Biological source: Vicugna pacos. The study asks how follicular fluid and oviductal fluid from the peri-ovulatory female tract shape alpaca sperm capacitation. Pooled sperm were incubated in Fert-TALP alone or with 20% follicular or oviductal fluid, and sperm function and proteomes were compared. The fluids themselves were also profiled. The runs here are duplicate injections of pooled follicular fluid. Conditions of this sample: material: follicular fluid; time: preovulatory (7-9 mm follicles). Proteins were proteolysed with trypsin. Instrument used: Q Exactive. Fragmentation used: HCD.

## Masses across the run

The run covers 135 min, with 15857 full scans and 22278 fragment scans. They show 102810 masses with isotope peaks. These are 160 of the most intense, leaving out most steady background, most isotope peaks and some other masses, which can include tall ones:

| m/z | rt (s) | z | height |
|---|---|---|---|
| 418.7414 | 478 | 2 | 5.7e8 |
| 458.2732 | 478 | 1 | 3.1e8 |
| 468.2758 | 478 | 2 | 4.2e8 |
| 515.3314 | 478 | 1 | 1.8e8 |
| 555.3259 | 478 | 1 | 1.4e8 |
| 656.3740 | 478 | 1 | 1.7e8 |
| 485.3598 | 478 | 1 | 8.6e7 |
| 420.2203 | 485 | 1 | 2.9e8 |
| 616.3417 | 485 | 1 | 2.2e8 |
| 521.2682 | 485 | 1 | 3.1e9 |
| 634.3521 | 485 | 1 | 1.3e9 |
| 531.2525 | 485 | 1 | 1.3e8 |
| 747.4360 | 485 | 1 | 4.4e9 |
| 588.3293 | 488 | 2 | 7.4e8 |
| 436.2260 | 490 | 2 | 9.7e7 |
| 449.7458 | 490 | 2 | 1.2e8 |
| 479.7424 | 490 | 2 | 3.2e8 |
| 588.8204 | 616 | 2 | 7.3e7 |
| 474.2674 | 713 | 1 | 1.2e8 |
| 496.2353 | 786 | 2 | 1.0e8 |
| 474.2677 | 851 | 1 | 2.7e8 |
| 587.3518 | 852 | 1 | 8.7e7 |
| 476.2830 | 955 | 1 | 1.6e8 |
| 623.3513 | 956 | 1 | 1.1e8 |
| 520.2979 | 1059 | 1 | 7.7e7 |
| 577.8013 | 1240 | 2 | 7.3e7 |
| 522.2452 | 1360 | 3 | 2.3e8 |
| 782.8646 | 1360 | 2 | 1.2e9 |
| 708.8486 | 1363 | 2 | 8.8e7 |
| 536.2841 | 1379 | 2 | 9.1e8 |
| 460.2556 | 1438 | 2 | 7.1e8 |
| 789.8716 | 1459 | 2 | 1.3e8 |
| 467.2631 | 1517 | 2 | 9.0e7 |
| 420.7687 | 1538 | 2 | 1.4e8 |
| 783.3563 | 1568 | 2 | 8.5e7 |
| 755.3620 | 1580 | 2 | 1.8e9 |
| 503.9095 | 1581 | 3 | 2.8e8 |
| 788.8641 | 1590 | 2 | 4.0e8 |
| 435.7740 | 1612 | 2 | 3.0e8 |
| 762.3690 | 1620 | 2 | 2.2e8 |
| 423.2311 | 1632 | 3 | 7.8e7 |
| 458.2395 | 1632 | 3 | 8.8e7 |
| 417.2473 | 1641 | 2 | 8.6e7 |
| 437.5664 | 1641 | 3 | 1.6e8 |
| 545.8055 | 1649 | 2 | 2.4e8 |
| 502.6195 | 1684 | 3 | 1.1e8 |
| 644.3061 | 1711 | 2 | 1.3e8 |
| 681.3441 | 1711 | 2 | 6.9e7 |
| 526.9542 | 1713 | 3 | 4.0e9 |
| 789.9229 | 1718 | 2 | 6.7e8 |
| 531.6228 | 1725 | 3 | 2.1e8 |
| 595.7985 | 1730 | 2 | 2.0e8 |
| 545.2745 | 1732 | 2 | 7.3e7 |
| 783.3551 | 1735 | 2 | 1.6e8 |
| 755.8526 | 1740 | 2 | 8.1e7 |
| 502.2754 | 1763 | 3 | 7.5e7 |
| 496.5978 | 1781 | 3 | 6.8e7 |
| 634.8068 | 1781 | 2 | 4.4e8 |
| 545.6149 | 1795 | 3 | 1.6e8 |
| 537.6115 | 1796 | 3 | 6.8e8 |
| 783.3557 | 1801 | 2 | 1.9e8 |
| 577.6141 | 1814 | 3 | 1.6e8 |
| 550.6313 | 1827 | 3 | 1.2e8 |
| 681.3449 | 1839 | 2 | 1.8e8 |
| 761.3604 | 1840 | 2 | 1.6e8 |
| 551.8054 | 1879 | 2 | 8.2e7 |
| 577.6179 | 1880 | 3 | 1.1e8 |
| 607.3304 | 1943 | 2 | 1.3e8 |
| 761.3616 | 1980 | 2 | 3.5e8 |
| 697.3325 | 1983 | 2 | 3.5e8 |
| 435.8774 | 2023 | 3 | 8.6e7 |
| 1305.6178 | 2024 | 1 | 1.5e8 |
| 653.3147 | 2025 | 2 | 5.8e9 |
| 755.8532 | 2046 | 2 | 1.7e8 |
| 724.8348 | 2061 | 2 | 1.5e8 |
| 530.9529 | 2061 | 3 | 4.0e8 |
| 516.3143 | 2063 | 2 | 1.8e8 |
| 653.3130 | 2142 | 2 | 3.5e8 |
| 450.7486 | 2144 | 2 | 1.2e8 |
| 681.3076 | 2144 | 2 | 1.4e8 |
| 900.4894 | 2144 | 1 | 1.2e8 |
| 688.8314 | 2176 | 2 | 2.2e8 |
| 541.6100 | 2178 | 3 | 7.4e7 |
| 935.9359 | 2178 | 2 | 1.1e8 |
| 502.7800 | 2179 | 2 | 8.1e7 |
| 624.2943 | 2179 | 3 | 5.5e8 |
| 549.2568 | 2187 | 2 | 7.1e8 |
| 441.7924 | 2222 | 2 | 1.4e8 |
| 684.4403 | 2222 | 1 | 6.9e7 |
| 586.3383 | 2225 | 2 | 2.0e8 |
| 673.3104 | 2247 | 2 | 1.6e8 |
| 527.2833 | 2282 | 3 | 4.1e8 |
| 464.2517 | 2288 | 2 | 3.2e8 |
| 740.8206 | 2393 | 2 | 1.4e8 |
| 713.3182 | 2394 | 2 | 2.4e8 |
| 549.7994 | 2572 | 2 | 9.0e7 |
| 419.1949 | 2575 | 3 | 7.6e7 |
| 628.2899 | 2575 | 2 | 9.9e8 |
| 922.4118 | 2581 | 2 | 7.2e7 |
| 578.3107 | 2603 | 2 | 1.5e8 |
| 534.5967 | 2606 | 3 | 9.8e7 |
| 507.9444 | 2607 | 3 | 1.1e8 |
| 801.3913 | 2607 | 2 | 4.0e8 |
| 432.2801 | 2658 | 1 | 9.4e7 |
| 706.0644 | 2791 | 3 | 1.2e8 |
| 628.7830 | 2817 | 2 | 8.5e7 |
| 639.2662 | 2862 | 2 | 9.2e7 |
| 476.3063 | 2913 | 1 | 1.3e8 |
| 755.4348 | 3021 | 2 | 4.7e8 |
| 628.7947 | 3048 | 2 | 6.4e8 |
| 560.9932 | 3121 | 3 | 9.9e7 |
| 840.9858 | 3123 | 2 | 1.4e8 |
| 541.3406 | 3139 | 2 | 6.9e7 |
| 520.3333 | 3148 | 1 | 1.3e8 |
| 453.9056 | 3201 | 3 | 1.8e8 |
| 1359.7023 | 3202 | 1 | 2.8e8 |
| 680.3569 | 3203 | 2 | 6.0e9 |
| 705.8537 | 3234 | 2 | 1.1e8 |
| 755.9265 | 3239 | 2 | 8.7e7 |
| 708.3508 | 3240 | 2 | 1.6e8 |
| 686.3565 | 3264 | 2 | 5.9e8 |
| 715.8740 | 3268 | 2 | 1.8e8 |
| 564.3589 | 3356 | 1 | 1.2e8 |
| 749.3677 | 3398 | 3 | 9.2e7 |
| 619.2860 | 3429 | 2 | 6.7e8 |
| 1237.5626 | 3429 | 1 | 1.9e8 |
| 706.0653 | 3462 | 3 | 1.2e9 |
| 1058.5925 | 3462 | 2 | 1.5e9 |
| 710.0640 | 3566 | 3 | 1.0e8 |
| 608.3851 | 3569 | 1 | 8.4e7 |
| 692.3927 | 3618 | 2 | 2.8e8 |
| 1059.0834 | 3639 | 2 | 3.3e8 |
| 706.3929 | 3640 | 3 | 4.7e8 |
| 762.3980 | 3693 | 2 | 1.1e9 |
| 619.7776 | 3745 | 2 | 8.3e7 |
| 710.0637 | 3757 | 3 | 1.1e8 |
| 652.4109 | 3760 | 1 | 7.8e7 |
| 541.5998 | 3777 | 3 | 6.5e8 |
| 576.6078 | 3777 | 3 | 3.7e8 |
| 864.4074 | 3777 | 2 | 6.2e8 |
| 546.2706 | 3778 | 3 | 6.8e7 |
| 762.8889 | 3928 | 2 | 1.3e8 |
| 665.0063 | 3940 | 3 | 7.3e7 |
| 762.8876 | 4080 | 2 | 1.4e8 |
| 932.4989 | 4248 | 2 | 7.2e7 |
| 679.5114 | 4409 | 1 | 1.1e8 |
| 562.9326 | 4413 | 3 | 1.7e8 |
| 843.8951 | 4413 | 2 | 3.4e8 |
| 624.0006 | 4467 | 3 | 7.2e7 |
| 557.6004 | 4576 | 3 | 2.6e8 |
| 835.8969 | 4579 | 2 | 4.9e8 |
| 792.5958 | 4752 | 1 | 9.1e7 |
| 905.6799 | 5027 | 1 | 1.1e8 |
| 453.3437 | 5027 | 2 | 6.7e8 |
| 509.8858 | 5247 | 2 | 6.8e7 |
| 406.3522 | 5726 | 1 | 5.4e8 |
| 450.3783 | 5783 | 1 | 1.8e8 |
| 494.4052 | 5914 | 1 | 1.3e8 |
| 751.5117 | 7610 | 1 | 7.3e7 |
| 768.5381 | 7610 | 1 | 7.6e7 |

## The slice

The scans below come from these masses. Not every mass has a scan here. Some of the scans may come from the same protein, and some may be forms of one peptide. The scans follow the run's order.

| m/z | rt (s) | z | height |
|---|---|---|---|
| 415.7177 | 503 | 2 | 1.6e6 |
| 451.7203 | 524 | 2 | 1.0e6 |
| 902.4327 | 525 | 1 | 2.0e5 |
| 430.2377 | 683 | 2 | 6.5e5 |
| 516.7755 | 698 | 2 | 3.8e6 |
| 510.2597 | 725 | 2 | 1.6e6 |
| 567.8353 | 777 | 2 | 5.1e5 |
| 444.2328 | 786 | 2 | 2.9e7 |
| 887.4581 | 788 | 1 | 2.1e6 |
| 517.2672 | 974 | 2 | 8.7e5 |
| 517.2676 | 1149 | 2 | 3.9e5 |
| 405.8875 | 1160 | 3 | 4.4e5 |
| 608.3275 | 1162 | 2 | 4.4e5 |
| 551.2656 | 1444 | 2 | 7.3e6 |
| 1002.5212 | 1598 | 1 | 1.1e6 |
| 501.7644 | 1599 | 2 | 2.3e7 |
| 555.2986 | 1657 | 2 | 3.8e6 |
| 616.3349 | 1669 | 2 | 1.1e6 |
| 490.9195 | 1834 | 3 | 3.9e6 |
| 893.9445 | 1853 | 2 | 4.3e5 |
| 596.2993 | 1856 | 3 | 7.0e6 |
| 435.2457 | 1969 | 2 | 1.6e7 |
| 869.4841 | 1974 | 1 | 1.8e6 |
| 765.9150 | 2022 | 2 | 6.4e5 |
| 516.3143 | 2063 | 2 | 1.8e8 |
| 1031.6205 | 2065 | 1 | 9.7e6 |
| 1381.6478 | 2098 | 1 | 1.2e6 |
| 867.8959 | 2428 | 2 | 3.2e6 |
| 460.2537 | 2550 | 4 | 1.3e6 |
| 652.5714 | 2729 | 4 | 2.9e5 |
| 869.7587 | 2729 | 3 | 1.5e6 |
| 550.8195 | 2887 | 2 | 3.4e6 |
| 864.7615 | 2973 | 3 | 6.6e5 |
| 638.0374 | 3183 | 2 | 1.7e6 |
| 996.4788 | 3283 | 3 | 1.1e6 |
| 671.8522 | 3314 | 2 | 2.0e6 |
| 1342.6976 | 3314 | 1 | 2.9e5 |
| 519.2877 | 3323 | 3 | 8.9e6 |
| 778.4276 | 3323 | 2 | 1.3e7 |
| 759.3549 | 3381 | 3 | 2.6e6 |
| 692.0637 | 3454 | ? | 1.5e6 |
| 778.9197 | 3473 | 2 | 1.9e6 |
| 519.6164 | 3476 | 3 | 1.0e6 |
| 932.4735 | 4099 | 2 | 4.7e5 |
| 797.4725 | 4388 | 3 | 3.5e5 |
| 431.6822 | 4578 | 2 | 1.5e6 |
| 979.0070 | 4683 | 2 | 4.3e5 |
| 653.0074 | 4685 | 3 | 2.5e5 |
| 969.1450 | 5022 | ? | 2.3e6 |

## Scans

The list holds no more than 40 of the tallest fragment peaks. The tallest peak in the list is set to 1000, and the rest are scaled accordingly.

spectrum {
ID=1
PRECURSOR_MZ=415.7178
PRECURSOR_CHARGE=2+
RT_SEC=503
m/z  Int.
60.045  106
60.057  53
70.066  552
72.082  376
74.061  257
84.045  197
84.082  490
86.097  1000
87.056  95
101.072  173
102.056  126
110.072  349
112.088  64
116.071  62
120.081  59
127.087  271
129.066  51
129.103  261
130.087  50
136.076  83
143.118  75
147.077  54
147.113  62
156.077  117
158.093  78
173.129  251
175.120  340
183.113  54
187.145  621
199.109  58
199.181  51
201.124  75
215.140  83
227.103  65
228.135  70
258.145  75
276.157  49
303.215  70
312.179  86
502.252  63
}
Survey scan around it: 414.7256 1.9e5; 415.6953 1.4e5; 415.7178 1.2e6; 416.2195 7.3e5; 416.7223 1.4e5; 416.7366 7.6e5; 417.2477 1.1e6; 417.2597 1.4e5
Fragment assignments:
y1: 147.11
y2: 276.16
y4: 502.25
b2: 215.14
y1-H2O: 129.10
y1-NH3: 130.09
y2-H2O: 258.15
a1: 74.06
a2: 187.15
imm. P: 70.07
imm. E-H2O: 84.05
imm. K-NH3: 84.08
imm. L/I: 86.10
imm. N: 87.06
imm. E: 102.06
Top hit: TLNPEEK 0.70 / something else 0.30
Source protein: Complement C3 (C3, A0A6I9IV73), if the peptide is right

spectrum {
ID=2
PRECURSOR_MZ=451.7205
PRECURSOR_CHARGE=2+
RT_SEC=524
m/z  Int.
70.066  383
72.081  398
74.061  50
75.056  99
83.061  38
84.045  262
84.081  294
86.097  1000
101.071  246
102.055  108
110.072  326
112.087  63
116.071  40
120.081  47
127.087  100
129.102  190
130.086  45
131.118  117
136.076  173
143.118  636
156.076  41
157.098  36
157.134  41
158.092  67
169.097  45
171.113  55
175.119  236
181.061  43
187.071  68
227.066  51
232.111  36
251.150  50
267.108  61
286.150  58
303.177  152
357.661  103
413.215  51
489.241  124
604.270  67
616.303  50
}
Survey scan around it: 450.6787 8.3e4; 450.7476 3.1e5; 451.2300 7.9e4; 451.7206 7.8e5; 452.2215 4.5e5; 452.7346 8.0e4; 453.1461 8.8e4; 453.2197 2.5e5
Fragment assignments:
y1: 175.12
y2: 303.18
y4: 489.24
y5: 604.27
b2: 171.11
y1-NH3: 158.09
y2-NH3: 286.15
y6-H2O++: 357.66
a2: 143.12
int GE: 187.07
imm. E-H2O: 84.05
imm. L/I: 86.10
imm. Q: 101.07
imm. E: 102.06
imm. R-NH3: 112.09
Top hit: GIQDGEQR 0.99
Source protein: Complement C3 (C3, A0A6I9IV73)

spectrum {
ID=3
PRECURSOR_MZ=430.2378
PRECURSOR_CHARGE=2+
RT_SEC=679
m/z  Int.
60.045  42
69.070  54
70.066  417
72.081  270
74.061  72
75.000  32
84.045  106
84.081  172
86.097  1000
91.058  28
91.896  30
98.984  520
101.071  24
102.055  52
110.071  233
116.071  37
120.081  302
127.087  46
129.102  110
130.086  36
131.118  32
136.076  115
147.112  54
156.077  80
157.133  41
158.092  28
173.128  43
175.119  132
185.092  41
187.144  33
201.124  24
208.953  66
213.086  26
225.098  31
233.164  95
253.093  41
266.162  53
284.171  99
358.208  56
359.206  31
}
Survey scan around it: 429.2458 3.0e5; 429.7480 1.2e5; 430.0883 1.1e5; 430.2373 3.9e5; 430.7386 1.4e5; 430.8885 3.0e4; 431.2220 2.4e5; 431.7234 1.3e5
Fragment assignments: -
Top hit: unassigned

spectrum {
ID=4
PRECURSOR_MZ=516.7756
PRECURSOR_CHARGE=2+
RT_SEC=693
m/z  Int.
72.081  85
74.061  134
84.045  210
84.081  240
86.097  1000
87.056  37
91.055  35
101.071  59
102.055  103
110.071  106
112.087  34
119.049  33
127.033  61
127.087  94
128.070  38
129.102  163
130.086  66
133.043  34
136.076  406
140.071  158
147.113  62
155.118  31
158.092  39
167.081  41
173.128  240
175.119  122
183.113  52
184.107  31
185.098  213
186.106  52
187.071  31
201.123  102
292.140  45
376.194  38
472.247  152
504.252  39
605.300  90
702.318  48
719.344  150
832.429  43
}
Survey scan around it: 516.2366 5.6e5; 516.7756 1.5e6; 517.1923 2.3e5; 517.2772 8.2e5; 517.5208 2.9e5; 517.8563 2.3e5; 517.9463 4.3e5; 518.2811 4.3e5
Fragment assignments:
y1: 175.12
y3: 376.19
y4: 504.25
y5: 605.30
y6: 719.34
y7: 832.43
b2: 201.12
y1-NH3: 158.09
y6-NH3: 702.32
b2-H2O: 183.11
a2: 173.13
imm. T: 74.06
imm. Q-NH3: 84.05
imm. L/I: 86.10
imm. N: 87.06
imm. Q: 101.07
imm. R-NH3: 112.09
Top hit: LSINTQNSR 0.99
Source protein: Complement C3 (C3, A0A6I9IV73)

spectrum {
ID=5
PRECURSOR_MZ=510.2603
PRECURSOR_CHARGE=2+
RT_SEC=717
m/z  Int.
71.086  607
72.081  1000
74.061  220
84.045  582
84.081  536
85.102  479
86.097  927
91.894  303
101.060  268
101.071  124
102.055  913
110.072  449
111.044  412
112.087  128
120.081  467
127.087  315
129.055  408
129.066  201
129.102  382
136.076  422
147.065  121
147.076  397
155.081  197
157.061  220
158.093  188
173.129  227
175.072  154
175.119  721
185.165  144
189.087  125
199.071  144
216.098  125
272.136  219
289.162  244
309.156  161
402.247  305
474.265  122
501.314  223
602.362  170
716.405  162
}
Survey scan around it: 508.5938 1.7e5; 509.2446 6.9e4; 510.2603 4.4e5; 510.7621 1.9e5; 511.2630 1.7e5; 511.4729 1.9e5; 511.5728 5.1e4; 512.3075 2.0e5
Fragment assignments:
y1: 175.12
y2: 289.16
y3: 402.25
y4: 501.31
y5: 602.36
y6: 716.41
b2: 175.07
y1-NH3: 158.09
y2-NH3: 272.14
b2-H2O: 157.06
a2: 147.08
imm. V: 72.08
imm. T: 74.06
imm. E-H2O: 84.05
imm. L/I: 86.10
imm. E: 102.06
imm. R-NH3: 112.09
Top hit: SSENTVLNR 0.99
Source protein: Complement C3 (C3, A0A6I9IV73)

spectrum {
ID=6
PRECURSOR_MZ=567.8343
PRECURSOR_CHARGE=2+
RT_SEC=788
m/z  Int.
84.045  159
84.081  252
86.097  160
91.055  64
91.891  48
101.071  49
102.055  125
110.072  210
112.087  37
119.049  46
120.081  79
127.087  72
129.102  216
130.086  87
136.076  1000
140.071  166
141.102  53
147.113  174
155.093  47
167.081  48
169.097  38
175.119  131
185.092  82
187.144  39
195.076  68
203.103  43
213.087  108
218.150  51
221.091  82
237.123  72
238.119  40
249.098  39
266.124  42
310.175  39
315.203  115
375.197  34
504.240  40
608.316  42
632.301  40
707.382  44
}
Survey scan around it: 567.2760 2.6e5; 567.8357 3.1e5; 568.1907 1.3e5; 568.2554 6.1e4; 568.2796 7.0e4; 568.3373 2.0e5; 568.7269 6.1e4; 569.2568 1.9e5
Fragment assignments:
y1: 147.11
y2: 218.15
y3: 315.20
b2: 266.12
b5: 608.32
b6: 707.38
y1-H2O: 129.10
y1-NH3: 130.09
b2-NH3: 249.10
imm. Q-NH3: 84.05
imm. K-NH3: 84.08
imm. L/I: 86.10
imm. Q: 101.07
imm. H: 110.07
Top hit: HQQTLVIPAK 0.99
Source protein: Complement C3 (C3, A0A6I9IV73)

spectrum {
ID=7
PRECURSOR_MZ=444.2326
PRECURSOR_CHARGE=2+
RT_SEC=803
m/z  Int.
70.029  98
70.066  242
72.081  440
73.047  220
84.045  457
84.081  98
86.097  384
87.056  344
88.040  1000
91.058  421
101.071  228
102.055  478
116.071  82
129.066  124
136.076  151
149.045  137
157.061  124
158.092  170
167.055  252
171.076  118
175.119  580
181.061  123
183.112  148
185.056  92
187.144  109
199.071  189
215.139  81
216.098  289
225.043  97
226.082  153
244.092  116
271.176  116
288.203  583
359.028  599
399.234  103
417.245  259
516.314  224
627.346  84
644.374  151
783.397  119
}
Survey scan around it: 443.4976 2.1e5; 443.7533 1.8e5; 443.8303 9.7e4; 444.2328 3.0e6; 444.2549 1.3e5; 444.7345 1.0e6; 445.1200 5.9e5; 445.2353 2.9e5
Fragment assignments:
y1: 175.12
y2: 288.20
y3: 417.25
y4: 516.31
y5: 644.37
b2: 244.09
y1-NH3: 158.09
y2-NH3: 271.18
y3-H2O: 399.23
y5-NH3: 627.35
b2-H2O: 226.08
a1: 87.06
a2: 216.10
imm. V: 72.08
imm. E-H2O: 84.05
imm. L/I: 86.10
imm. Q: 101.07
imm. E: 102.06
Top hit: NEQVEIR 0.90
Source protein: Complement C3 (C3, A0A6I9IV73)

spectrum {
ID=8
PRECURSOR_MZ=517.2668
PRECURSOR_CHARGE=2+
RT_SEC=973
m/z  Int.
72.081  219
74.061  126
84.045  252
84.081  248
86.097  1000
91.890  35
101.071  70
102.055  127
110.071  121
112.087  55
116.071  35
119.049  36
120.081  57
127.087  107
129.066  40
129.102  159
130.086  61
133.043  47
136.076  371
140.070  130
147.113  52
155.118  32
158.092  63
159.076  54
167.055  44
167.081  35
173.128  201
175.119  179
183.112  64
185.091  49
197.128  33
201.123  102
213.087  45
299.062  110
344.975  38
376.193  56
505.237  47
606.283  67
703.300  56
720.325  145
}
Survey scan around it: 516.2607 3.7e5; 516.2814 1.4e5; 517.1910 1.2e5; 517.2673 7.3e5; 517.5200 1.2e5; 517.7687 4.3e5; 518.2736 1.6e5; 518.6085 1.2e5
Compared with scan 4, this peptide measures about 0.98 Da heavier. Recurring here: scan 4's b2, y1 and y3. Shifted by that mass: scan 4's y4 to 505.24, y5 to 606.28, y6 to 720.33.
Fragment assignments:
y1: 175.12
y3: 376.19
y4: 505.24
y5: 606.28
y6: 720.33
b2: 201.12
y1-NH3: 158.09
y6-NH3: 703.30
b2-H2O: 183.11
a2: 173.13
imm. T: 74.06
imm. L/I: 86.10
imm. R-NH3: 112.09
Top hit: LSINTQ[Deamidated]NSR 0.98
Source protein: Complement C3 (C3, A0A6I9IV73)

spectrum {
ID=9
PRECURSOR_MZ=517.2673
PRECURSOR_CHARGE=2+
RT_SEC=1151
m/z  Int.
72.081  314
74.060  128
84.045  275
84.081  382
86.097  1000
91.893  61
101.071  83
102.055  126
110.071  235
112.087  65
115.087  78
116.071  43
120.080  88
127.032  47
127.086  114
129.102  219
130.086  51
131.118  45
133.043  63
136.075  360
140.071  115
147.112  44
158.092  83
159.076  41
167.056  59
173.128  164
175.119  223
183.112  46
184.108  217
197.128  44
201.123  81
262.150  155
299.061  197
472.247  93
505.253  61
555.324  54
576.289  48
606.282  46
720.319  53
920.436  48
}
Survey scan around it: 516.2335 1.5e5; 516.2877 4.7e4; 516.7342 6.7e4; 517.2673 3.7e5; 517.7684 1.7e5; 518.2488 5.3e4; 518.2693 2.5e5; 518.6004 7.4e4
The same precursor as scan 8, but 3 min later. A modification may sit on another residue here, which would move the fragments between the two sites. Recurring here: that scan's b2, y1, y5 and y6.
Fragment assignments:
y1: 175.12
y2: 262.15
y5: 606.28
y6: 720.32
y8: 920.44
b2: 201.12
y1-NH3: 158.09
b2-H2O: 183.11
a2: 173.13
imm. T: 74.06
imm. Q-NH3: 84.05
imm. L/I: 86.10
imm. Q: 101.07
imm. R-NH3: 112.09
Top hit: LSINTQN[Deamidated]SR 0.65 / LSINTQ[Deamidated]NSR 0.30
Localization is not certain.
Source protein: Complement C3 (C3, A0A6I9IV73)

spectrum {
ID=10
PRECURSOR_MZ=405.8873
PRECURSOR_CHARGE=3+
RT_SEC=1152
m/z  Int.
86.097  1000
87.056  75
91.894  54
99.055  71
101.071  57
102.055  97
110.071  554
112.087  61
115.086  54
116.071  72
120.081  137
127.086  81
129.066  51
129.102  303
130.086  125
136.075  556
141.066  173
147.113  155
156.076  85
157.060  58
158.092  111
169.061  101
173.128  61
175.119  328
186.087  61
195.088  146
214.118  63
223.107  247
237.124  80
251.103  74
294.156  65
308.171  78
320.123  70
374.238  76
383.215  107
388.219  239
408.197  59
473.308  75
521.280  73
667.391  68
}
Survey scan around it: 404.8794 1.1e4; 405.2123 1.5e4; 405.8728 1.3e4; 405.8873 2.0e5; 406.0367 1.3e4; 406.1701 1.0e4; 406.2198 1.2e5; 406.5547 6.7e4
Fragment assignments:
y1: 147.11
y3: 374.24
y4: 473.31
y6: 667.39
b2: 186.09
y1-H2O: 129.10
y1-NH3: 130.09
b2-NH3: 169.06
a2: 158.09
int GH: 195.09
int VN: 214.12
int SY-CO: 223.11
int SY: 251.10
int GHV: 294.16
int LGH: 308.17
int GHVN: 408.20
imm. L/I: 86.10
imm. N: 87.06
imm. H: 110.07
imm. Y: 136.08
Top hit: ANSYLGHVNIK 0.99
Source protein: Complement C3 (C3, A0A6I9IV73)

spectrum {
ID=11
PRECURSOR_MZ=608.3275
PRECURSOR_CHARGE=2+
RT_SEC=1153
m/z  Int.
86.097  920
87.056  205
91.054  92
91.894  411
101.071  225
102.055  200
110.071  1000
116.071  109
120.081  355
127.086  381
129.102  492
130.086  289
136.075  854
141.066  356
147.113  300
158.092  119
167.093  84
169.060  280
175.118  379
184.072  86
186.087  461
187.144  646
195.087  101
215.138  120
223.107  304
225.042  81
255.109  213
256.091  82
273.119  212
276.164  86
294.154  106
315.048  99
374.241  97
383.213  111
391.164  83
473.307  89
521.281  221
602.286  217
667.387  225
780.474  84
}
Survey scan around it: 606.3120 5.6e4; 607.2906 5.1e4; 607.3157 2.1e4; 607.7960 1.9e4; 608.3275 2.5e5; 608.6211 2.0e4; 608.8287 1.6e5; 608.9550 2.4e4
Same neutral mass as scan 10, in a different charge state and at about the same time. The peaks in common include scan 10's b2, y1, y3, y4 and y6.
Fragment assignments:
y1: 147.11
y3: 374.24
y4: 473.31
y6: 667.39
y7: 780.47
b2: 186.09
b3: 273.12
y1-H2O: 129.10
y1-NH3: 130.09
b2-NH3: 169.06
b3-H2O: 255.11
b3-NH3: 256.09
a2: 158.09
int GH-CO: 167.09
int GH: 195.09
int GHV: 294.15
imm. L/I: 86.10
imm. N: 87.06
imm. H: 110.07
imm. Y: 136.08
Top hit: ANSYLGHVNIK 0.99
Source protein: Complement C3 (C3, A0A6I9IV73)

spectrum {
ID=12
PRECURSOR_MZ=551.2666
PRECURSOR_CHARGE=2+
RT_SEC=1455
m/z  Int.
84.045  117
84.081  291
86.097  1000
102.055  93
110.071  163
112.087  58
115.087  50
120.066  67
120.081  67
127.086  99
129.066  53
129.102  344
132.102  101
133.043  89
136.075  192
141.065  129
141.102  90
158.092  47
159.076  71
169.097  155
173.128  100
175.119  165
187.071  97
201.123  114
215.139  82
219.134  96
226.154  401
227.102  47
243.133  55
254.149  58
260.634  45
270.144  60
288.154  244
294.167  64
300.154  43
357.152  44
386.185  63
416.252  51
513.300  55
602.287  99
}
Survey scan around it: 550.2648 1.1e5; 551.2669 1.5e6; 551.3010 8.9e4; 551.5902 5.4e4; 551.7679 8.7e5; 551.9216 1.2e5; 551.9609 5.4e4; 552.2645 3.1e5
Fragment assignments:
y1: 120.07
y3: 288.15
y4: 416.25
y5: 513.30
b2: 187.07
b3: 300.15
y1-H2O: 102.06
y3-H2O: 270.14
a2: 159.08
int C[Carbamidomethyl]PK: 386.19
imm. E-H2O: 84.05
imm. K-NH3: 84.08
imm. L/I: 86.10
imm. C(cam): 133.04
Top hit: ADLEC[Carbamidomethyl]PKPAT 0.99
Source protein: Complement C3 (C3, A0A6I9IV73)

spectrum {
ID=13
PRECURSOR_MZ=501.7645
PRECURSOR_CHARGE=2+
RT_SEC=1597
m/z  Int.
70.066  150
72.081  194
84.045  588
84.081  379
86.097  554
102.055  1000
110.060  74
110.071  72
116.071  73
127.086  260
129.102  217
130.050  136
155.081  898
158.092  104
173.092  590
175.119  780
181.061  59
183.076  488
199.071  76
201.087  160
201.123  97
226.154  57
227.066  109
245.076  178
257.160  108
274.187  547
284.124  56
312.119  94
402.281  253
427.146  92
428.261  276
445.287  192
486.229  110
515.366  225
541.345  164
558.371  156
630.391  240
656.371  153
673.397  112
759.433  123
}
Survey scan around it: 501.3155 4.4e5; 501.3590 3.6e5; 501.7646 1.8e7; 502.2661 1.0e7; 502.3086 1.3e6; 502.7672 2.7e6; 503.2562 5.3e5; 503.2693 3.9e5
Fragment assignments:
y1: 175.12
y2: 274.19
y3: 445.29
y4: 558.37
y5: 673.40
b2: 201.09
y1-NH3: 158.09
y2-NH3: 257.16
y3-NH3: 428.26
y4-NH3: 541.35
y5-NH3: 656.37
b2-H2O: 183.08
b3-H2O: 312.12
b4-H2O: 427.15
a1: 102.06
a2: 173.09
int ED-H2O: 227.07
int ED: 245.08
imm. V: 72.08
imm. E-H2O: 84.05
imm. L/I: 86.10
Top hit: EAEDLK[Carbamyl]VR 0.90
Source protein: Complement C3 (C3, A0A6I9IV73)

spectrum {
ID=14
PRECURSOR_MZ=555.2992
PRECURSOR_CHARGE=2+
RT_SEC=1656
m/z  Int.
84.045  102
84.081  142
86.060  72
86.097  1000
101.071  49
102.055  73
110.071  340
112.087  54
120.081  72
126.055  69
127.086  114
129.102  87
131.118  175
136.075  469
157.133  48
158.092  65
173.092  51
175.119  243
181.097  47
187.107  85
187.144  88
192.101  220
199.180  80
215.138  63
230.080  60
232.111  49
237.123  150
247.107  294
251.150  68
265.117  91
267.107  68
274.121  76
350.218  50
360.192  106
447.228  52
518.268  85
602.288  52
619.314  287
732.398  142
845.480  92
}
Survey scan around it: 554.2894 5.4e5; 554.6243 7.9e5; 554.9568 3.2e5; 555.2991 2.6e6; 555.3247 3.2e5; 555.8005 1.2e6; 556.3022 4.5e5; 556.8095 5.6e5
Fragment assignments:
y1: 175.12
y4: 447.23
y5: 518.27
y6: 619.31
y7: 732.40
y8: 845.48
b2: 265.12
y1-NH3: 158.09
y6-NH3: 602.29
b2-H2O: 247.11
a2: 237.12
int TA: 173.09
int TL-CO: 187.14
int TL: 215.14
imm. Q-NH3: 84.05
imm. L/I: 86.10
imm. Q: 101.07
imm. R-NH3: 112.09
imm. Y: 136.08
Top hit: YTLITASGQR 0.99
Source protein: Complement C3 (C3, A0A6I9IV73)

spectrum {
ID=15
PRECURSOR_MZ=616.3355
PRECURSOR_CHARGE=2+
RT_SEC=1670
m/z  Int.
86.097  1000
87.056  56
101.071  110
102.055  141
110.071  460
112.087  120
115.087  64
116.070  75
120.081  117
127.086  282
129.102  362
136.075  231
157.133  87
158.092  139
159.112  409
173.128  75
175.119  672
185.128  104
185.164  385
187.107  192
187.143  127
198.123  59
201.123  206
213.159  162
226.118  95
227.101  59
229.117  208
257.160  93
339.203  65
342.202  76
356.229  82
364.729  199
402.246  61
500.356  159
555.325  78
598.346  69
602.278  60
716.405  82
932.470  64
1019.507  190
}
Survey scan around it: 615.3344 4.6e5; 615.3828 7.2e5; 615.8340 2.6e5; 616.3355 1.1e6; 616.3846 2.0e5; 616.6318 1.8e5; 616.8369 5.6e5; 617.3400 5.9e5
Against scan 5, this peptide measures about 212.15 Da heavier. Shared peaks include scan 5's y1, y3 and y6.
Fragment assignments:
y1: 175.12
y3: 402.25
y6: 716.41
y8: 932.47
y9: 1019.51
b2: 213.16
y1-NH3: 158.09
a2: 185.16
imm. L/I: 86.10
imm. N: 87.06
imm. E: 102.06
imm. R-NH3: 112.09
Top hit: VLSSENTVLNR 0.99
Source protein: Complement C3 (C3, A0A6I9IV73)

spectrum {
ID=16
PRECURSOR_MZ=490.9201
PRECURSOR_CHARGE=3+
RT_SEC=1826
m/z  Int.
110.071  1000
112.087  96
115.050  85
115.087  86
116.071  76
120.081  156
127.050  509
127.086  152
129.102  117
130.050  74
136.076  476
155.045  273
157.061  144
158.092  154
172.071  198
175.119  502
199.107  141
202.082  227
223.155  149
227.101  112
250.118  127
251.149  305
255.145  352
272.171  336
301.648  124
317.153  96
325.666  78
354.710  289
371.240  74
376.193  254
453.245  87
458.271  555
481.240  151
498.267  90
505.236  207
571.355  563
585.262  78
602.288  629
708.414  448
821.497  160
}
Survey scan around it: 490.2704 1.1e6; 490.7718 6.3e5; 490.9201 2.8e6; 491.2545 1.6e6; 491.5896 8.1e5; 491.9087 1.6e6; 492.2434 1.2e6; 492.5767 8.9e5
Fragment assignments:
y1: 175.12
y2: 272.17
y3: 371.24
y4: 458.27
y5: 571.36
y6: 708.41
y6++: 354.71
y7: 821.50
b2: 172.07
y1-NH3: 158.09
y2-NH3: 255.15
b2-NH3: 155.05
int NS: 202.08
int LH-CO: 223.16
int LH: 251.15
int NNYL: 505.24
imm. H: 110.07
imm. R-NH3: 112.09
imm. Y: 136.08
Top hit: GNSNNYLHLSVPR 0.99
Source protein: Complement C3 (C3, A0A6I9IV73)

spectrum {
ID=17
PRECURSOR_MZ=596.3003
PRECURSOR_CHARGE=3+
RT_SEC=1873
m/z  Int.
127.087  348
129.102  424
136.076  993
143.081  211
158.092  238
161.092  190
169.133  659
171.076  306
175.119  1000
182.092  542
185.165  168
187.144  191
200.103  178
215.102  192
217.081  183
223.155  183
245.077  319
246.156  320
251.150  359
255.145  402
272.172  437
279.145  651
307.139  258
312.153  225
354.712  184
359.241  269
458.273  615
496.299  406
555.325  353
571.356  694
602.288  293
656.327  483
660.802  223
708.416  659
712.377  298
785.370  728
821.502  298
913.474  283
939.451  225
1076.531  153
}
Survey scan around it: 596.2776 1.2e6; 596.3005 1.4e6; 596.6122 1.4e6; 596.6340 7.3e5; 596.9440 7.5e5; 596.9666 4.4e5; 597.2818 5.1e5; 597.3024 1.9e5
Against scan 16, the neutral mass is about 316.14 Da heavier. Recurring here: that scan's y1, y2, y4, y5, y6, y6++ and y7.
Fragment assignments:
y1: 175.12
y2: 272.17
y4: 458.27
y5: 571.36
y6: 708.42
y6++: 354.71
y7: 821.50
y1-NH3: 158.09
y2-NH3: 255.15
b2-H2O: 171.08
a2: 161.09
imm. Y: 136.08
Top hit: STQGNSNNYLHLSVPR 0.90
Source protein: Complement C3 (C3, A0A6I9IV73)

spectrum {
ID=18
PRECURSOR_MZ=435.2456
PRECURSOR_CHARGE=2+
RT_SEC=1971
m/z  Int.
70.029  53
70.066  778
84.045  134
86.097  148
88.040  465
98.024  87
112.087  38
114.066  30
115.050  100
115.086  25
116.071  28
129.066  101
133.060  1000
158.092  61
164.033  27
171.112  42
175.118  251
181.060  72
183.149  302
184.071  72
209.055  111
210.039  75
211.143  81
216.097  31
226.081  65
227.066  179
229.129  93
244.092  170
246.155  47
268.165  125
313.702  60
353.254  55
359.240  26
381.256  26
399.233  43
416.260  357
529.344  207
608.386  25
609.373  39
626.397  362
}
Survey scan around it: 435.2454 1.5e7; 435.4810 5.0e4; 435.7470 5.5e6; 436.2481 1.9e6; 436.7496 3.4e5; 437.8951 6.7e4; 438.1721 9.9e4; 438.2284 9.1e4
Fragment assignments:
y1: 175.12
y2: 246.16
y3: 359.24
y4: 416.26
y5: 529.34
y6: 626.40
y6++: 313.70
b2: 244.09
y1-NH3: 158.09
y2-NH3: 229.13
y4-NH3: 399.23
y6-NH3: 609.37
b2-H2O: 226.08
b2-NH3: 227.07
a1: 88.04
a2: 216.10
int LG: 171.11
int PL-CO: 183.15
int PL: 211.14
int PLG: 268.17
imm. P: 70.07
imm. Q-NH3: 84.05
imm. L/I: 86.10
imm. R-NH3: 112.09
Top hit: DQPLGLAR 0.99
Source protein: Complement C3 (C3, A0A6I9IV73)

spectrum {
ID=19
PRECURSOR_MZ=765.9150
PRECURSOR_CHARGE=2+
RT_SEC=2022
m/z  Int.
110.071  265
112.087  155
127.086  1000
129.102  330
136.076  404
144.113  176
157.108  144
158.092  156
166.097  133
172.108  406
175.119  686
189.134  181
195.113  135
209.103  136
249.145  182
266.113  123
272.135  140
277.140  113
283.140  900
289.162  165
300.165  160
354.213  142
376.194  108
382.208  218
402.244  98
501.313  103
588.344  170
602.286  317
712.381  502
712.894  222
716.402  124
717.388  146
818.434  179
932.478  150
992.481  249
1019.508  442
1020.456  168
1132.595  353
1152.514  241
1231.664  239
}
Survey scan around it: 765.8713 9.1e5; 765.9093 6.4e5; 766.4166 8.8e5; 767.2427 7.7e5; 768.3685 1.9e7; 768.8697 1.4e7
Compared with scan 15, the neutral mass is about 299.16 Da heavier. Recurring here: that scan's y1, y3, y6, y8 and y9.
Fragment assignments:
y1: 175.12
y2: 289.16
y3: 402.24
y4: 501.31
y6: 716.40
y8: 932.48
y9: 1019.51
y10: 1132.60
y11: 1231.66
b1: 172.11
b2: 300.17
y1-H2O: 157.11
y1-NH3: 158.09
y2-NH3: 272.14
b2-NH3: 283.14
b3-NH3: 382.21
a1: 144.11
imm. R-NH3: 112.09
Top hit: [Carbamyl]-KQVLSSENTVLNR 0.75 / K[Carbamyl]QVLSSENTVLNR 0.10 / something else 0.15
Localization is not certain.
Source protein: Complement C3 (C3, A0A6I9IV73)

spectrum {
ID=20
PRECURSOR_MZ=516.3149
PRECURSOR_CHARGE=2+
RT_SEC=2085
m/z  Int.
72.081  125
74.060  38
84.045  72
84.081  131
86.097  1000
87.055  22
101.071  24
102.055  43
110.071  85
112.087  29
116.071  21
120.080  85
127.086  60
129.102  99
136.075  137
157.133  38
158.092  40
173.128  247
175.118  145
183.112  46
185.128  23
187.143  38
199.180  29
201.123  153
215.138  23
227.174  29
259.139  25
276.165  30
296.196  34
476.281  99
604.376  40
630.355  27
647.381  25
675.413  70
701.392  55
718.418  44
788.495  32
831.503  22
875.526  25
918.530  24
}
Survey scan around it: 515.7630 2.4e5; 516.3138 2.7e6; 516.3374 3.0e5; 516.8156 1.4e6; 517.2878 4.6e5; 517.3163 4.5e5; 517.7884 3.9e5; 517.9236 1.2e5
Fragment assignments:
y1: 175.12
y2: 276.17
y4: 476.28
y5: 647.38
y6: 718.42
y7: 831.50
y8: 918.53
b2: 201.12
y1-NH3: 158.09
y2-NH3: 259.14
y5-NH3: 630.36
y6-NH3: 701.39
b2-H2O: 183.11
b3-H2O: 296.20
a2: 173.13
int LA-CO: 157.13
int LA: 185.13
int LT-CO: 187.14
int LT: 215.14
imm. T: 74.06
imm. L/I: 86.10
imm. R-NH3: 112.09
Top hit: ISLAK[Carbamyl]SLTR 0.90
Source protein: Complement C3 (C3, A0A6I9IV73)

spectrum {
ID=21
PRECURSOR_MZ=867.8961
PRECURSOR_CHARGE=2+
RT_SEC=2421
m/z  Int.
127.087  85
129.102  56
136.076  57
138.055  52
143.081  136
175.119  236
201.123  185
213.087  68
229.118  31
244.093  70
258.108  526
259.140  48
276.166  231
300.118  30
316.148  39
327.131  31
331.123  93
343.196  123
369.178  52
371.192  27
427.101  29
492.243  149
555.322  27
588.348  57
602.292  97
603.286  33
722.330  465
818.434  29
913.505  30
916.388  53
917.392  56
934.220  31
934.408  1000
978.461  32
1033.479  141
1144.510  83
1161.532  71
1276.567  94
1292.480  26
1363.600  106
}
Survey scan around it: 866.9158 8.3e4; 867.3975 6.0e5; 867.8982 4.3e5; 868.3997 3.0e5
Fragment assignments:
y1: 175.12
y2: 276.17
y4: 492.24
y6: 722.33
y8: 934.41
y9: 1033.48
y10: 1161.53
y11: 1276.57
y12: 1363.60
b2: 143.08
b3: 258.11
b4: 371.19
y2-NH3: 259.14
y10-NH3: 1144.51
a4: 343.20
int LS: 201.12
int PD: 213.09
int DL: 229.12
int DQ: 244.09
int DLS: 316.15
int SDQ: 331.12
Top hit: AADLSDQVPDTESETR with an M+1 precursor 0.99
Source protein: Complement C3 (C3, A0A6I9IV73)

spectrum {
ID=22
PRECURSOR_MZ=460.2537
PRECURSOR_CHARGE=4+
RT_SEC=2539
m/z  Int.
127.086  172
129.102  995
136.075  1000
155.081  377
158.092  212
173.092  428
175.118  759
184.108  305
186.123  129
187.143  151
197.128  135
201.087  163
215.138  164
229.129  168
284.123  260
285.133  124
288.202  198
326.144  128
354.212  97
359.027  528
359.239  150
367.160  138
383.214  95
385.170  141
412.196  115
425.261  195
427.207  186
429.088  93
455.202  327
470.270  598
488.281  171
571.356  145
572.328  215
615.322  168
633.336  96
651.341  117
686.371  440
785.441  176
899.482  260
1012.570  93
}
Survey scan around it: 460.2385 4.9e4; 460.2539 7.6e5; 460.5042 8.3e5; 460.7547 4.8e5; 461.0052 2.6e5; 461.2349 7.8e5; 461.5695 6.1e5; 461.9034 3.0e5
Fragment assignments:
y1: 175.12
y2: 288.20
y3: 425.26
y4: 572.33
y5: 686.37
y6: 785.44
y7: 899.48
y8: 1012.57
b2: 201.09
y1-NH3: 158.09
a2: 173.09
int PGE: 284.12
int PGET: 385.17
Top hit: AELKPGETLNVNFHLR 0.99
Source protein: Complement C3 (C3, A0A6I9IV73)

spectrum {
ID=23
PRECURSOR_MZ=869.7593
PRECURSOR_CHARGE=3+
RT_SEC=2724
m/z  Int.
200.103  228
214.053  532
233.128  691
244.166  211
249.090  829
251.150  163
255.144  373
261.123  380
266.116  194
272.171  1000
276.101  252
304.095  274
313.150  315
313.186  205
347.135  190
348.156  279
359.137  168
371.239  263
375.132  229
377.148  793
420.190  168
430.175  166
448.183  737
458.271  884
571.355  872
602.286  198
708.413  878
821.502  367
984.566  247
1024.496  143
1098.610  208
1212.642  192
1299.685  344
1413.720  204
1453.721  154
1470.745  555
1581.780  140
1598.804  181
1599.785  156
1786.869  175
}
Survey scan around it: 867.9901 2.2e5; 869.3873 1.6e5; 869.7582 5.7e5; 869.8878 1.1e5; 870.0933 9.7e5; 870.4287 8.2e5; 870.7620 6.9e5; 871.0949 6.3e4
Compared with scan 17, this peptide measures about 820.38 Da heavier. Recurring here: scan 17's y2, y4, y5, y6 and y7.
Fragment assignments:
y2: 272.17
y3: 371.24
y4: 458.27
y5: 571.36
y6: 708.41
y7: 821.50
y8: 984.57
y9: 1098.61
y10: 1212.64
y11: 1299.69
y12: 1413.72
y13: 1470.75
y14: 1598.80
y16: 1786.87
b2: 249.09
b3: 377.15
b4: 448.18
y2-NH3: 255.14
y13-NH3: 1453.72
y14-NH3: 1581.78
b3-CH4SO: 313.15
b3-H2O: 359.14
b4-H2O: 430.18
a4: 420.19
int QA: 200.10
int PY-CO: 233.13
int LH: 251.15
int PY: 261.12
int M[Oxidation]Q: 276.10
int QAL: 313.19
int M[Oxidation]QA: 347.14
int PYS: 348.16
Top hit: TM[Oxidation]QALPYSTQGNSNNYLHLSVPR 0.99
Source protein: Complement C3 (C3, A0A6I9IV73)

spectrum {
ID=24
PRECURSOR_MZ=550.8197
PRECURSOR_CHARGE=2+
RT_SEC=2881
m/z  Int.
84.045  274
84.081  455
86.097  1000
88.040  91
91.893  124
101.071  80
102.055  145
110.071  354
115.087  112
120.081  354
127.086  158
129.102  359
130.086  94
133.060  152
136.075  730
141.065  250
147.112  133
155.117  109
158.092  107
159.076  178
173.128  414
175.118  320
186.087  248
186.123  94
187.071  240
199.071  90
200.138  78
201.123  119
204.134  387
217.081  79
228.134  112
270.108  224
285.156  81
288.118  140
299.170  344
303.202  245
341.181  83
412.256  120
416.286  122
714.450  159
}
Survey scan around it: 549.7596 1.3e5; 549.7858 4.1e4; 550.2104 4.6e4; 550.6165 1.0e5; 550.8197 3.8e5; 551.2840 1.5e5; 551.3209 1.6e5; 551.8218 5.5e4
Fragment assignments:
y1: 147.11
y2: 204.13
y3: 303.20
y4: 416.29
y7: 714.45
b2: 187.07
b3: 288.12
y1-H2O: 129.10
y1-NH3: 130.09
y2-H2O: 186.12
b3-H2O: 270.11
a2: 159.08
int VAN: 285.16
int ANI: 299.17
int ANIL: 412.26
imm. K-NH3: 84.08
imm. L/I: 86.10
imm. D: 88.04
Top hit: ADTVANILVGK 0.99
Source protein: Complement C3 (C3, A0A6I9IV73)

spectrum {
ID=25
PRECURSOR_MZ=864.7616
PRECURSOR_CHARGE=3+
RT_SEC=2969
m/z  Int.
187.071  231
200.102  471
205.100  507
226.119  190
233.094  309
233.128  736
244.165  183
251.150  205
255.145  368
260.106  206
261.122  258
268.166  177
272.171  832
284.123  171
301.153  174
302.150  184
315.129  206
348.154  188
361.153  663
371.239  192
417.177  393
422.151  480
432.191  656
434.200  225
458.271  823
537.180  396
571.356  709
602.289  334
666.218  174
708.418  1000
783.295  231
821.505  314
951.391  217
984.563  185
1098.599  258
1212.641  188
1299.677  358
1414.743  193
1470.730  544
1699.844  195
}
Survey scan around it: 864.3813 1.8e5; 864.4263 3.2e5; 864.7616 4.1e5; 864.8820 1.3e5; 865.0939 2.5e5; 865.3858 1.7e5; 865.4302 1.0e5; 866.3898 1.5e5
Fragment assignments:
y2: 272.17
y3: 371.24
y4: 458.27
y5: 571.36
y6: 708.42
y7: 821.51
y8: 984.56
y9: 1098.60
y10: 1212.64
y11: 1299.68
y13: 1470.73
y15: 1699.84
b2: 233.09
b3: 361.15
b4: 432.19
y2-NH3: 255.15
a2: 205.10
int QA: 200.10
int PY-CO: 233.13
int LH: 251.15
int MQ: 260.11
int PY: 261.12
int PYS: 348.15
Top hit: TMQALPYSTQGNSNNYLHLSVPR with an M+1 precursor 0.99
Source protein: Complement C3 (C3, A0A6I9IV73)

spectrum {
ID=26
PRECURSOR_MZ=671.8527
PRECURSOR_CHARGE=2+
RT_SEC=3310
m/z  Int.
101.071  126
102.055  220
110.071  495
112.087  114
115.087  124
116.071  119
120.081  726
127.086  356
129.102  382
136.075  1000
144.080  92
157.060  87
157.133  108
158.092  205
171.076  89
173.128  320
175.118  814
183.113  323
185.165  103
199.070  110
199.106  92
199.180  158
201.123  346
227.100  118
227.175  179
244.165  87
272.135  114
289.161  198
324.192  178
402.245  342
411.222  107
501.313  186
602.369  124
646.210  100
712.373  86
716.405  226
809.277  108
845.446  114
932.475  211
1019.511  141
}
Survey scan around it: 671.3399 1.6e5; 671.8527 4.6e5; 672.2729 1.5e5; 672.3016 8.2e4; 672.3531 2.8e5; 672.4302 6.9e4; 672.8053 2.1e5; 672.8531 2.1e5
Against scan 15, the neutral mass is about 111.03 Da heavier. Recurring here: scan 15's y1, y3, y6, y8 and y9. Moved by the same mass: that scan's b2 to 324.19 (b3 here).
Fragment assignments:
y1: 175.12
y2: 289.16
y3: 402.25
y4: 501.31
y6: 716.41
y7: 845.45
y8: 932.48
y9: 1019.51
b3: 324.19
b4: 411.22
y1-NH3: 158.09
y2-NH3: 272.14
a2: 183.11
imm. Q: 101.07
imm. E: 102.06
imm. R-NH3: 112.09
Top hit: [Gln->pyro-Glu]-QVLSSENTVLNR 0.99
Source protein: Complement C3 (C3, A0A6I9IV73)

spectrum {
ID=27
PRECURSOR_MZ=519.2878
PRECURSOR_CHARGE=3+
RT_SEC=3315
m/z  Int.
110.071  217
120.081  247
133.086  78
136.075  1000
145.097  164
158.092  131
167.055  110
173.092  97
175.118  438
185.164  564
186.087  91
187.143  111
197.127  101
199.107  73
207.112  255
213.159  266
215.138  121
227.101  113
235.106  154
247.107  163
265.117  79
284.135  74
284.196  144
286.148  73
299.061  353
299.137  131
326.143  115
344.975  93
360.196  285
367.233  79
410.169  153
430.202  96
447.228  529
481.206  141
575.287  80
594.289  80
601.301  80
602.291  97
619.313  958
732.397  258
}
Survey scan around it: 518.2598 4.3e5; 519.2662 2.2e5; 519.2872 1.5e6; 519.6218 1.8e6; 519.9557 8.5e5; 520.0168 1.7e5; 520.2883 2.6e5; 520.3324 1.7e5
Against scan 14, the neutral mass is about 446.26 Da heavier. The peaks in common include scan 14's y1, y4, y6 and y7.
Fragment assignments:
y1: 175.12
y3: 360.20
y4: 447.23
y6: 619.31
y7: 732.40
b2: 213.16
b3: 284.20
y1-NH3: 158.09
y2-NH3: 286.15
y4-NH3: 430.20
y6-H2O: 601.30
y6-NH3: 602.29
a2: 185.16
int TA-CO: 145.10
int TA: 173.09
int GQ: 186.09
int TL-CO: 187.14
int TL-H2O: 197.13
int AY-CO: 207.11
int TL: 215.14
int AY: 235.11
int YT-H2O: 247.11
int YT: 265.12
imm. Y: 136.08
Top hit: LVAYYTLITASGQR 0.99
Source protein: Complement C3 (C3, A0A6I9IV73)

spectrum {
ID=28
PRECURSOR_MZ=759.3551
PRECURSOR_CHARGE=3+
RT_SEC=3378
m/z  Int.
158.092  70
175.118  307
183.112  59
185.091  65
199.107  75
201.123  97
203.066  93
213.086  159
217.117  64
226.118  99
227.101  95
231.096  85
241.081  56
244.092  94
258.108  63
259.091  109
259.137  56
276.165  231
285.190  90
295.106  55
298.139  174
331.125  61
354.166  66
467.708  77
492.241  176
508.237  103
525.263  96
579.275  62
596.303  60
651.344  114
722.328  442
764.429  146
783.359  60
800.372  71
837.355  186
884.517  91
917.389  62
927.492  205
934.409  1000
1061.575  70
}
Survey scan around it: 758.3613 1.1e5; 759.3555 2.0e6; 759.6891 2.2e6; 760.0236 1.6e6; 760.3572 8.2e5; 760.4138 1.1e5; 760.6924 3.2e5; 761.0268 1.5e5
Fragment assignments:
y1: 175.12
y2: 276.17
y4: 492.24
y6: 722.33
y7: 837.36
y8: 934.41
y8++: 467.71
b2: 259.09
b7: 800.37
y1-NH3: 158.09
y2-NH3: 259.14
y8-NH3: 917.39
y9-H2O++: 508.24
b2-H2O: 241.08
b3-H2O: 354.17
b4-H2O: 525.26
b5-H2O: 596.30
a2: 231.10
int LS-H2O: 183.11
int PD-CO: 185.09
int LS: 201.12
int SD: 203.07
int PD: 213.09
int DQ: 244.09
int AAD: 258.11
int IK[Carbamyl]: 285.19
int SDQ: 331.13
Top hit: EEIK[Carbamyl]AADLSDQVPDTESETR 0.40 / something else 0.60
Source protein: Complement C3 (C3, A0A6I9IV73), if the peptide is right

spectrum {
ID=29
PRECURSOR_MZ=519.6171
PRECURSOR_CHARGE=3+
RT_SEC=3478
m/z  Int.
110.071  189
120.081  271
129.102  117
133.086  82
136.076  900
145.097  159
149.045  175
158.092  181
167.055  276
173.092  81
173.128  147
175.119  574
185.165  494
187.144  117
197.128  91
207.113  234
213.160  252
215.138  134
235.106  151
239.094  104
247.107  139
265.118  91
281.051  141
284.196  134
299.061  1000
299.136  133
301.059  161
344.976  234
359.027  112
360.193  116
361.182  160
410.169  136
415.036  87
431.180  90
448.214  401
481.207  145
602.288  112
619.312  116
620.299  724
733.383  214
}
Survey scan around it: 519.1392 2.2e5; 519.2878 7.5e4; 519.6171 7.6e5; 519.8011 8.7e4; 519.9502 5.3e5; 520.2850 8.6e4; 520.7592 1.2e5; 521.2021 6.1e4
Against scan 27, the neutral mass is about 0.99 Da heavier. Shared peaks include scan 27's b2, b3 and y1. Moved by the same mass: that scan's y3 to 361.18, y4 to 448.21, y6 to 620.30, y7 to 733.38.
Fragment assignments:
y1: 175.12
y3: 361.18
y4: 448.21
y6: 620.30
y7: 733.38
b2: 213.16
b3: 284.20
y1-NH3: 158.09
y6-H2O: 602.29
a2: 185.17
int TA-CO: 145.10
int TA: 173.09
int TL-CO: 187.14
int TL-H2O: 197.13
int AY-CO: 207.11
int TL: 215.14
int AY: 235.11
int YT-H2O: 247.11
int YT: 265.12
imm. Y: 136.08
Top hit: LVAYYTLITASGQ[Deamidated]R 0.98
Source protein: Complement C3 (C3, A0A6I9IV73)

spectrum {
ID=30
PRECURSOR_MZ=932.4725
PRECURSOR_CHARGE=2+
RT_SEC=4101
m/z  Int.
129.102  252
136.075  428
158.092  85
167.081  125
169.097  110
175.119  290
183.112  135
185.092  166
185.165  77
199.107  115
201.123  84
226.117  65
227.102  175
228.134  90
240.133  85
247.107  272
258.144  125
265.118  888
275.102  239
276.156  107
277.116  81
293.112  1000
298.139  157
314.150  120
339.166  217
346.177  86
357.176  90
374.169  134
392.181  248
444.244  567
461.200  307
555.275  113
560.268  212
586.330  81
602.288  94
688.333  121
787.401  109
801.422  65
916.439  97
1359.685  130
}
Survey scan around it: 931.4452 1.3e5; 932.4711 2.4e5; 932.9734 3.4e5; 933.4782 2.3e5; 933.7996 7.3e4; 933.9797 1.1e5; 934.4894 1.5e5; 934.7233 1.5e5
Fragment assignments:
y2: 276.16
y4: 444.24
y12: 1359.69
b2: 293.11
b3: 392.18
y1-H2O: 129.10
y2-H2O: 258.14
y5-H2O: 555.28
b2-H2O: 275.10
b3-H2O: 374.17
a2: 265.12
int PS-H2O: 167.08
int PA: 169.10
int PS: 185.09
int EP-CO: 199.11
int EP: 227.10
int VQ: 228.13
int FE: 277.12
int EPA: 298.14
int EVQ-H2O: 339.17
int EVQ: 357.18
int PSFE: 461.20
int PSFEV: 560.27
int PSFEVQ: 688.33
imm. Y: 136.08
Top hit: EYVLPSFEVQVEPAEK 0.90
Source protein: Complement C3 (C3, A0A6I9IV73)

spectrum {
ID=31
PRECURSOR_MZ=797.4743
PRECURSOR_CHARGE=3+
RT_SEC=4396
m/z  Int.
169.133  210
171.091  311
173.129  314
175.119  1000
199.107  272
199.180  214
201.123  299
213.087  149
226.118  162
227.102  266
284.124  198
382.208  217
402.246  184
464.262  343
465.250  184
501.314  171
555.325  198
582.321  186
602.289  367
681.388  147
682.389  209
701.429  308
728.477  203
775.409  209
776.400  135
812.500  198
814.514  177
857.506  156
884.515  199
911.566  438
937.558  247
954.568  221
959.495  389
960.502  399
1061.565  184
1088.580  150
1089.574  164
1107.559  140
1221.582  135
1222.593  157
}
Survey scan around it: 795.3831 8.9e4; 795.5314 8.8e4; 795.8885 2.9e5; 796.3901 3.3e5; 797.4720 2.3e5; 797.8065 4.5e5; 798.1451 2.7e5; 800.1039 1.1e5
Fragment assignments: -
Top hit: unassigned

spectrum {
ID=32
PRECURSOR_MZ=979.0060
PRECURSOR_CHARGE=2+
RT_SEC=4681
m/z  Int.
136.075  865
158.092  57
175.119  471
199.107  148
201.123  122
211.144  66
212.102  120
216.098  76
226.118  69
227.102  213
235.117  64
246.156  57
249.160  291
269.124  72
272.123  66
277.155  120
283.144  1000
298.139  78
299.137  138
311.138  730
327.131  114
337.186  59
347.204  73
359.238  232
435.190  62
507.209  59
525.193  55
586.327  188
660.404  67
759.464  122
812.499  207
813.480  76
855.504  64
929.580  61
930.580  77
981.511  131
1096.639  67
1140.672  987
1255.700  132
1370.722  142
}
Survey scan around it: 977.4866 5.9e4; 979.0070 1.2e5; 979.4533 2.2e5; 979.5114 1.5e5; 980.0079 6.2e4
Fragment assignments:
y1: 175.12
y2: 246.16
y3: 347.20
y6: 660.40
y7: 759.46
y9: 929.58
y11: 1140.67
y12: 1255.70
y13: 1370.72
b2: 311.14
y1-NH3: 158.09
a2: 283.14
int VT: 201.12
int PN: 212.10
int YI-CO: 249.16
int PNG: 269.12
int YI: 277.16
int YY-CO: 299.14
int YY: 327.13
int YIDD: 507.21
imm. Y: 136.08
Top hit: FYYIDDPNGLVVTITAR 0.99
Source protein: Complement C3 (C3, A0A6I9IV73)

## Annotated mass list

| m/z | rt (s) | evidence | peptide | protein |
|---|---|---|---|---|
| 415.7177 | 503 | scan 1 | TLNPEEK (uncertain) | Complement C3 (A0A6I9IV73), if the peptide is right |
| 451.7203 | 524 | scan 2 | GIQDGEQR | Complement C3 (A0A6I9IV73) |
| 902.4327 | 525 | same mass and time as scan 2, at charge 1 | GIQDGEQR | Complement C3 (A0A6I9IV73) |
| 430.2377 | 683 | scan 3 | unknown | - |
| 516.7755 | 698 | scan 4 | LSINTQNSR | Complement C3 (A0A6I9IV73) |
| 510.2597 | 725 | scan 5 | SSENTVLNR | Complement C3 (A0A6I9IV73) |
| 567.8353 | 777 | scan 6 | HQQTLVIPAK | Complement C3 (A0A6I9IV73) |
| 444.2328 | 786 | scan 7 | NEQVEIR | Complement C3 (A0A6I9IV73) |
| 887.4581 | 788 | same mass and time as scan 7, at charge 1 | NEQVEIR | Complement C3 (A0A6I9IV73) |
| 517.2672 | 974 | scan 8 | LSINTQ[Deamidated]NSR | Complement C3 (A0A6I9IV73) |
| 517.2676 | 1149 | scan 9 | LSINTQN[Deamidated]SR (site uncertain) | Complement C3 (A0A6I9IV73) |
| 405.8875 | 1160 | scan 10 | ANSYLGHVNIK | Complement C3 (A0A6I9IV73) |
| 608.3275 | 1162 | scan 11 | ANSYLGHVNIK | Complement C3 (A0A6I9IV73) |
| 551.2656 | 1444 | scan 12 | ADLEC[Carbamidomethyl]PKPAT | Complement C3 (A0A6I9IV73) |
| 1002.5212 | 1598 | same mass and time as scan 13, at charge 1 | EAEDLK[Carbamyl]VR | Complement C3 (A0A6I9IV73) |
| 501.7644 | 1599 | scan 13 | EAEDLK[Carbamyl]VR | Complement C3 (A0A6I9IV73) |
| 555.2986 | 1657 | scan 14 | YTLITASGQR | Complement C3 (A0A6I9IV73) |
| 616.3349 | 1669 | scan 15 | VLSSENTVLNR | Complement C3 (A0A6I9IV73) |
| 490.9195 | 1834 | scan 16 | GNSNNYLHLSVPR | Complement C3 (A0A6I9IV73) |
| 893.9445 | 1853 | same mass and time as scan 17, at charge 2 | STQGNSNNYLHLSVPR | Complement C3 (A0A6I9IV73) |
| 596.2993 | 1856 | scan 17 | STQGNSNNYLHLSVPR | Complement C3 (A0A6I9IV73) |
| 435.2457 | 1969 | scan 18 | DQPLGLAR | Complement C3 (A0A6I9IV73) |
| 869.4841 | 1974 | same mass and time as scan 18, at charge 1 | DQPLGLAR | Complement C3 (A0A6I9IV73) |
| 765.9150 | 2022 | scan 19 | [Carbamyl]-KQVLSSENTVLNR (site uncertain) | Complement C3 (A0A6I9IV73) |
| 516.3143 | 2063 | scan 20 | ISLAK[Carbamyl]SLTR | Complement C3 (A0A6I9IV73) |
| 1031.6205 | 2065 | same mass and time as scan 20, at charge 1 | ISLAK[Carbamyl]SLTR | Complement C3 (A0A6I9IV73) |
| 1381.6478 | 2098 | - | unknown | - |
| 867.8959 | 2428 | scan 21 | AADLSDQVPDTESETR with an M+1 precursor | Complement C3 (A0A6I9IV73) |
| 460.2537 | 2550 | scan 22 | AELKPGETLNVNFHLR | Complement C3 (A0A6I9IV73) |
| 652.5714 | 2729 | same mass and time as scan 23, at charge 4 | TM[Oxidation]QALPYSTQGNSNNYLHLSVPR | Complement C3 (A0A6I9IV73) |
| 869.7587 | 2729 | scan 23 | TM[Oxidation]QALPYSTQGNSNNYLHLSVPR | Complement C3 (A0A6I9IV73) |
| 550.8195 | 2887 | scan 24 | ADTVANILVGK | Complement C3 (A0A6I9IV73) |
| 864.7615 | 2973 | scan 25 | TMQALPYSTQGNSNNYLHLSVPR with an M+1 precursor | Complement C3 (A0A6I9IV73) |
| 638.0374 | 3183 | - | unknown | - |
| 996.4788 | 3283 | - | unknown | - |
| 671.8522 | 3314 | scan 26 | [Gln->pyro-Glu]-QVLSSENTVLNR | Complement C3 (A0A6I9IV73) |
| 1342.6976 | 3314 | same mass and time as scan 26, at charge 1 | [Gln->pyro-Glu]-QVLSSENTVLNR | Complement C3 (A0A6I9IV73) |
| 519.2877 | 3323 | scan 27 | LVAYYTLITASGQR | Complement C3 (A0A6I9IV73) |
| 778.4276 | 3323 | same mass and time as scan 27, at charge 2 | LVAYYTLITASGQR | Complement C3 (A0A6I9IV73) |
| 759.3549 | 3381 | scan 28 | EEIK[Carbamyl]AADLSDQVPDTESETR (only a guess) | Complement C3 (A0A6I9IV73), if the peptide is right |
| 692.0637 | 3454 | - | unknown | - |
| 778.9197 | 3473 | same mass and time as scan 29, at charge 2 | LVAYYTLITASGQ[Deamidated]R | Complement C3 (A0A6I9IV73) |
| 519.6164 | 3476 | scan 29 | LVAYYTLITASGQ[Deamidated]R | Complement C3 (A0A6I9IV73) |
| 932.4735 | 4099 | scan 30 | EYVLPSFEVQVEPAEK | Complement C3 (A0A6I9IV73) |
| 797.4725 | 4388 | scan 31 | unknown | - |
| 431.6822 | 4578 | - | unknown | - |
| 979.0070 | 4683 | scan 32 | FYYIDDPNGLVVTITAR | Complement C3 (A0A6I9IV73) |
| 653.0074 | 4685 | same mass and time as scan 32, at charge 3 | FYYIDDPNGLVVTITAR | Complement C3 (A0A6I9IV73) |
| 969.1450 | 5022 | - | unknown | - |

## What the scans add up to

- Scans 2, 4, 5, 6, 7, 8, 9, 10, 11, 12, 13, 14, 15, 16, 17, 18, 19, 20, 21, 22, 23, 24, 25, 26, 27, 29, 30 and 32: 23 peptides of Complement C3 (C3, A0A6I9IV73). These scans cover residues 66-89, 224-256, 272-288, 314-324, 410-418, 441-479, 532-545, 659-668, 742-749, 843-849, 857-864, 883-892 and 965-980 of its 1664 residues. Scans 1 and 28 may belong here too.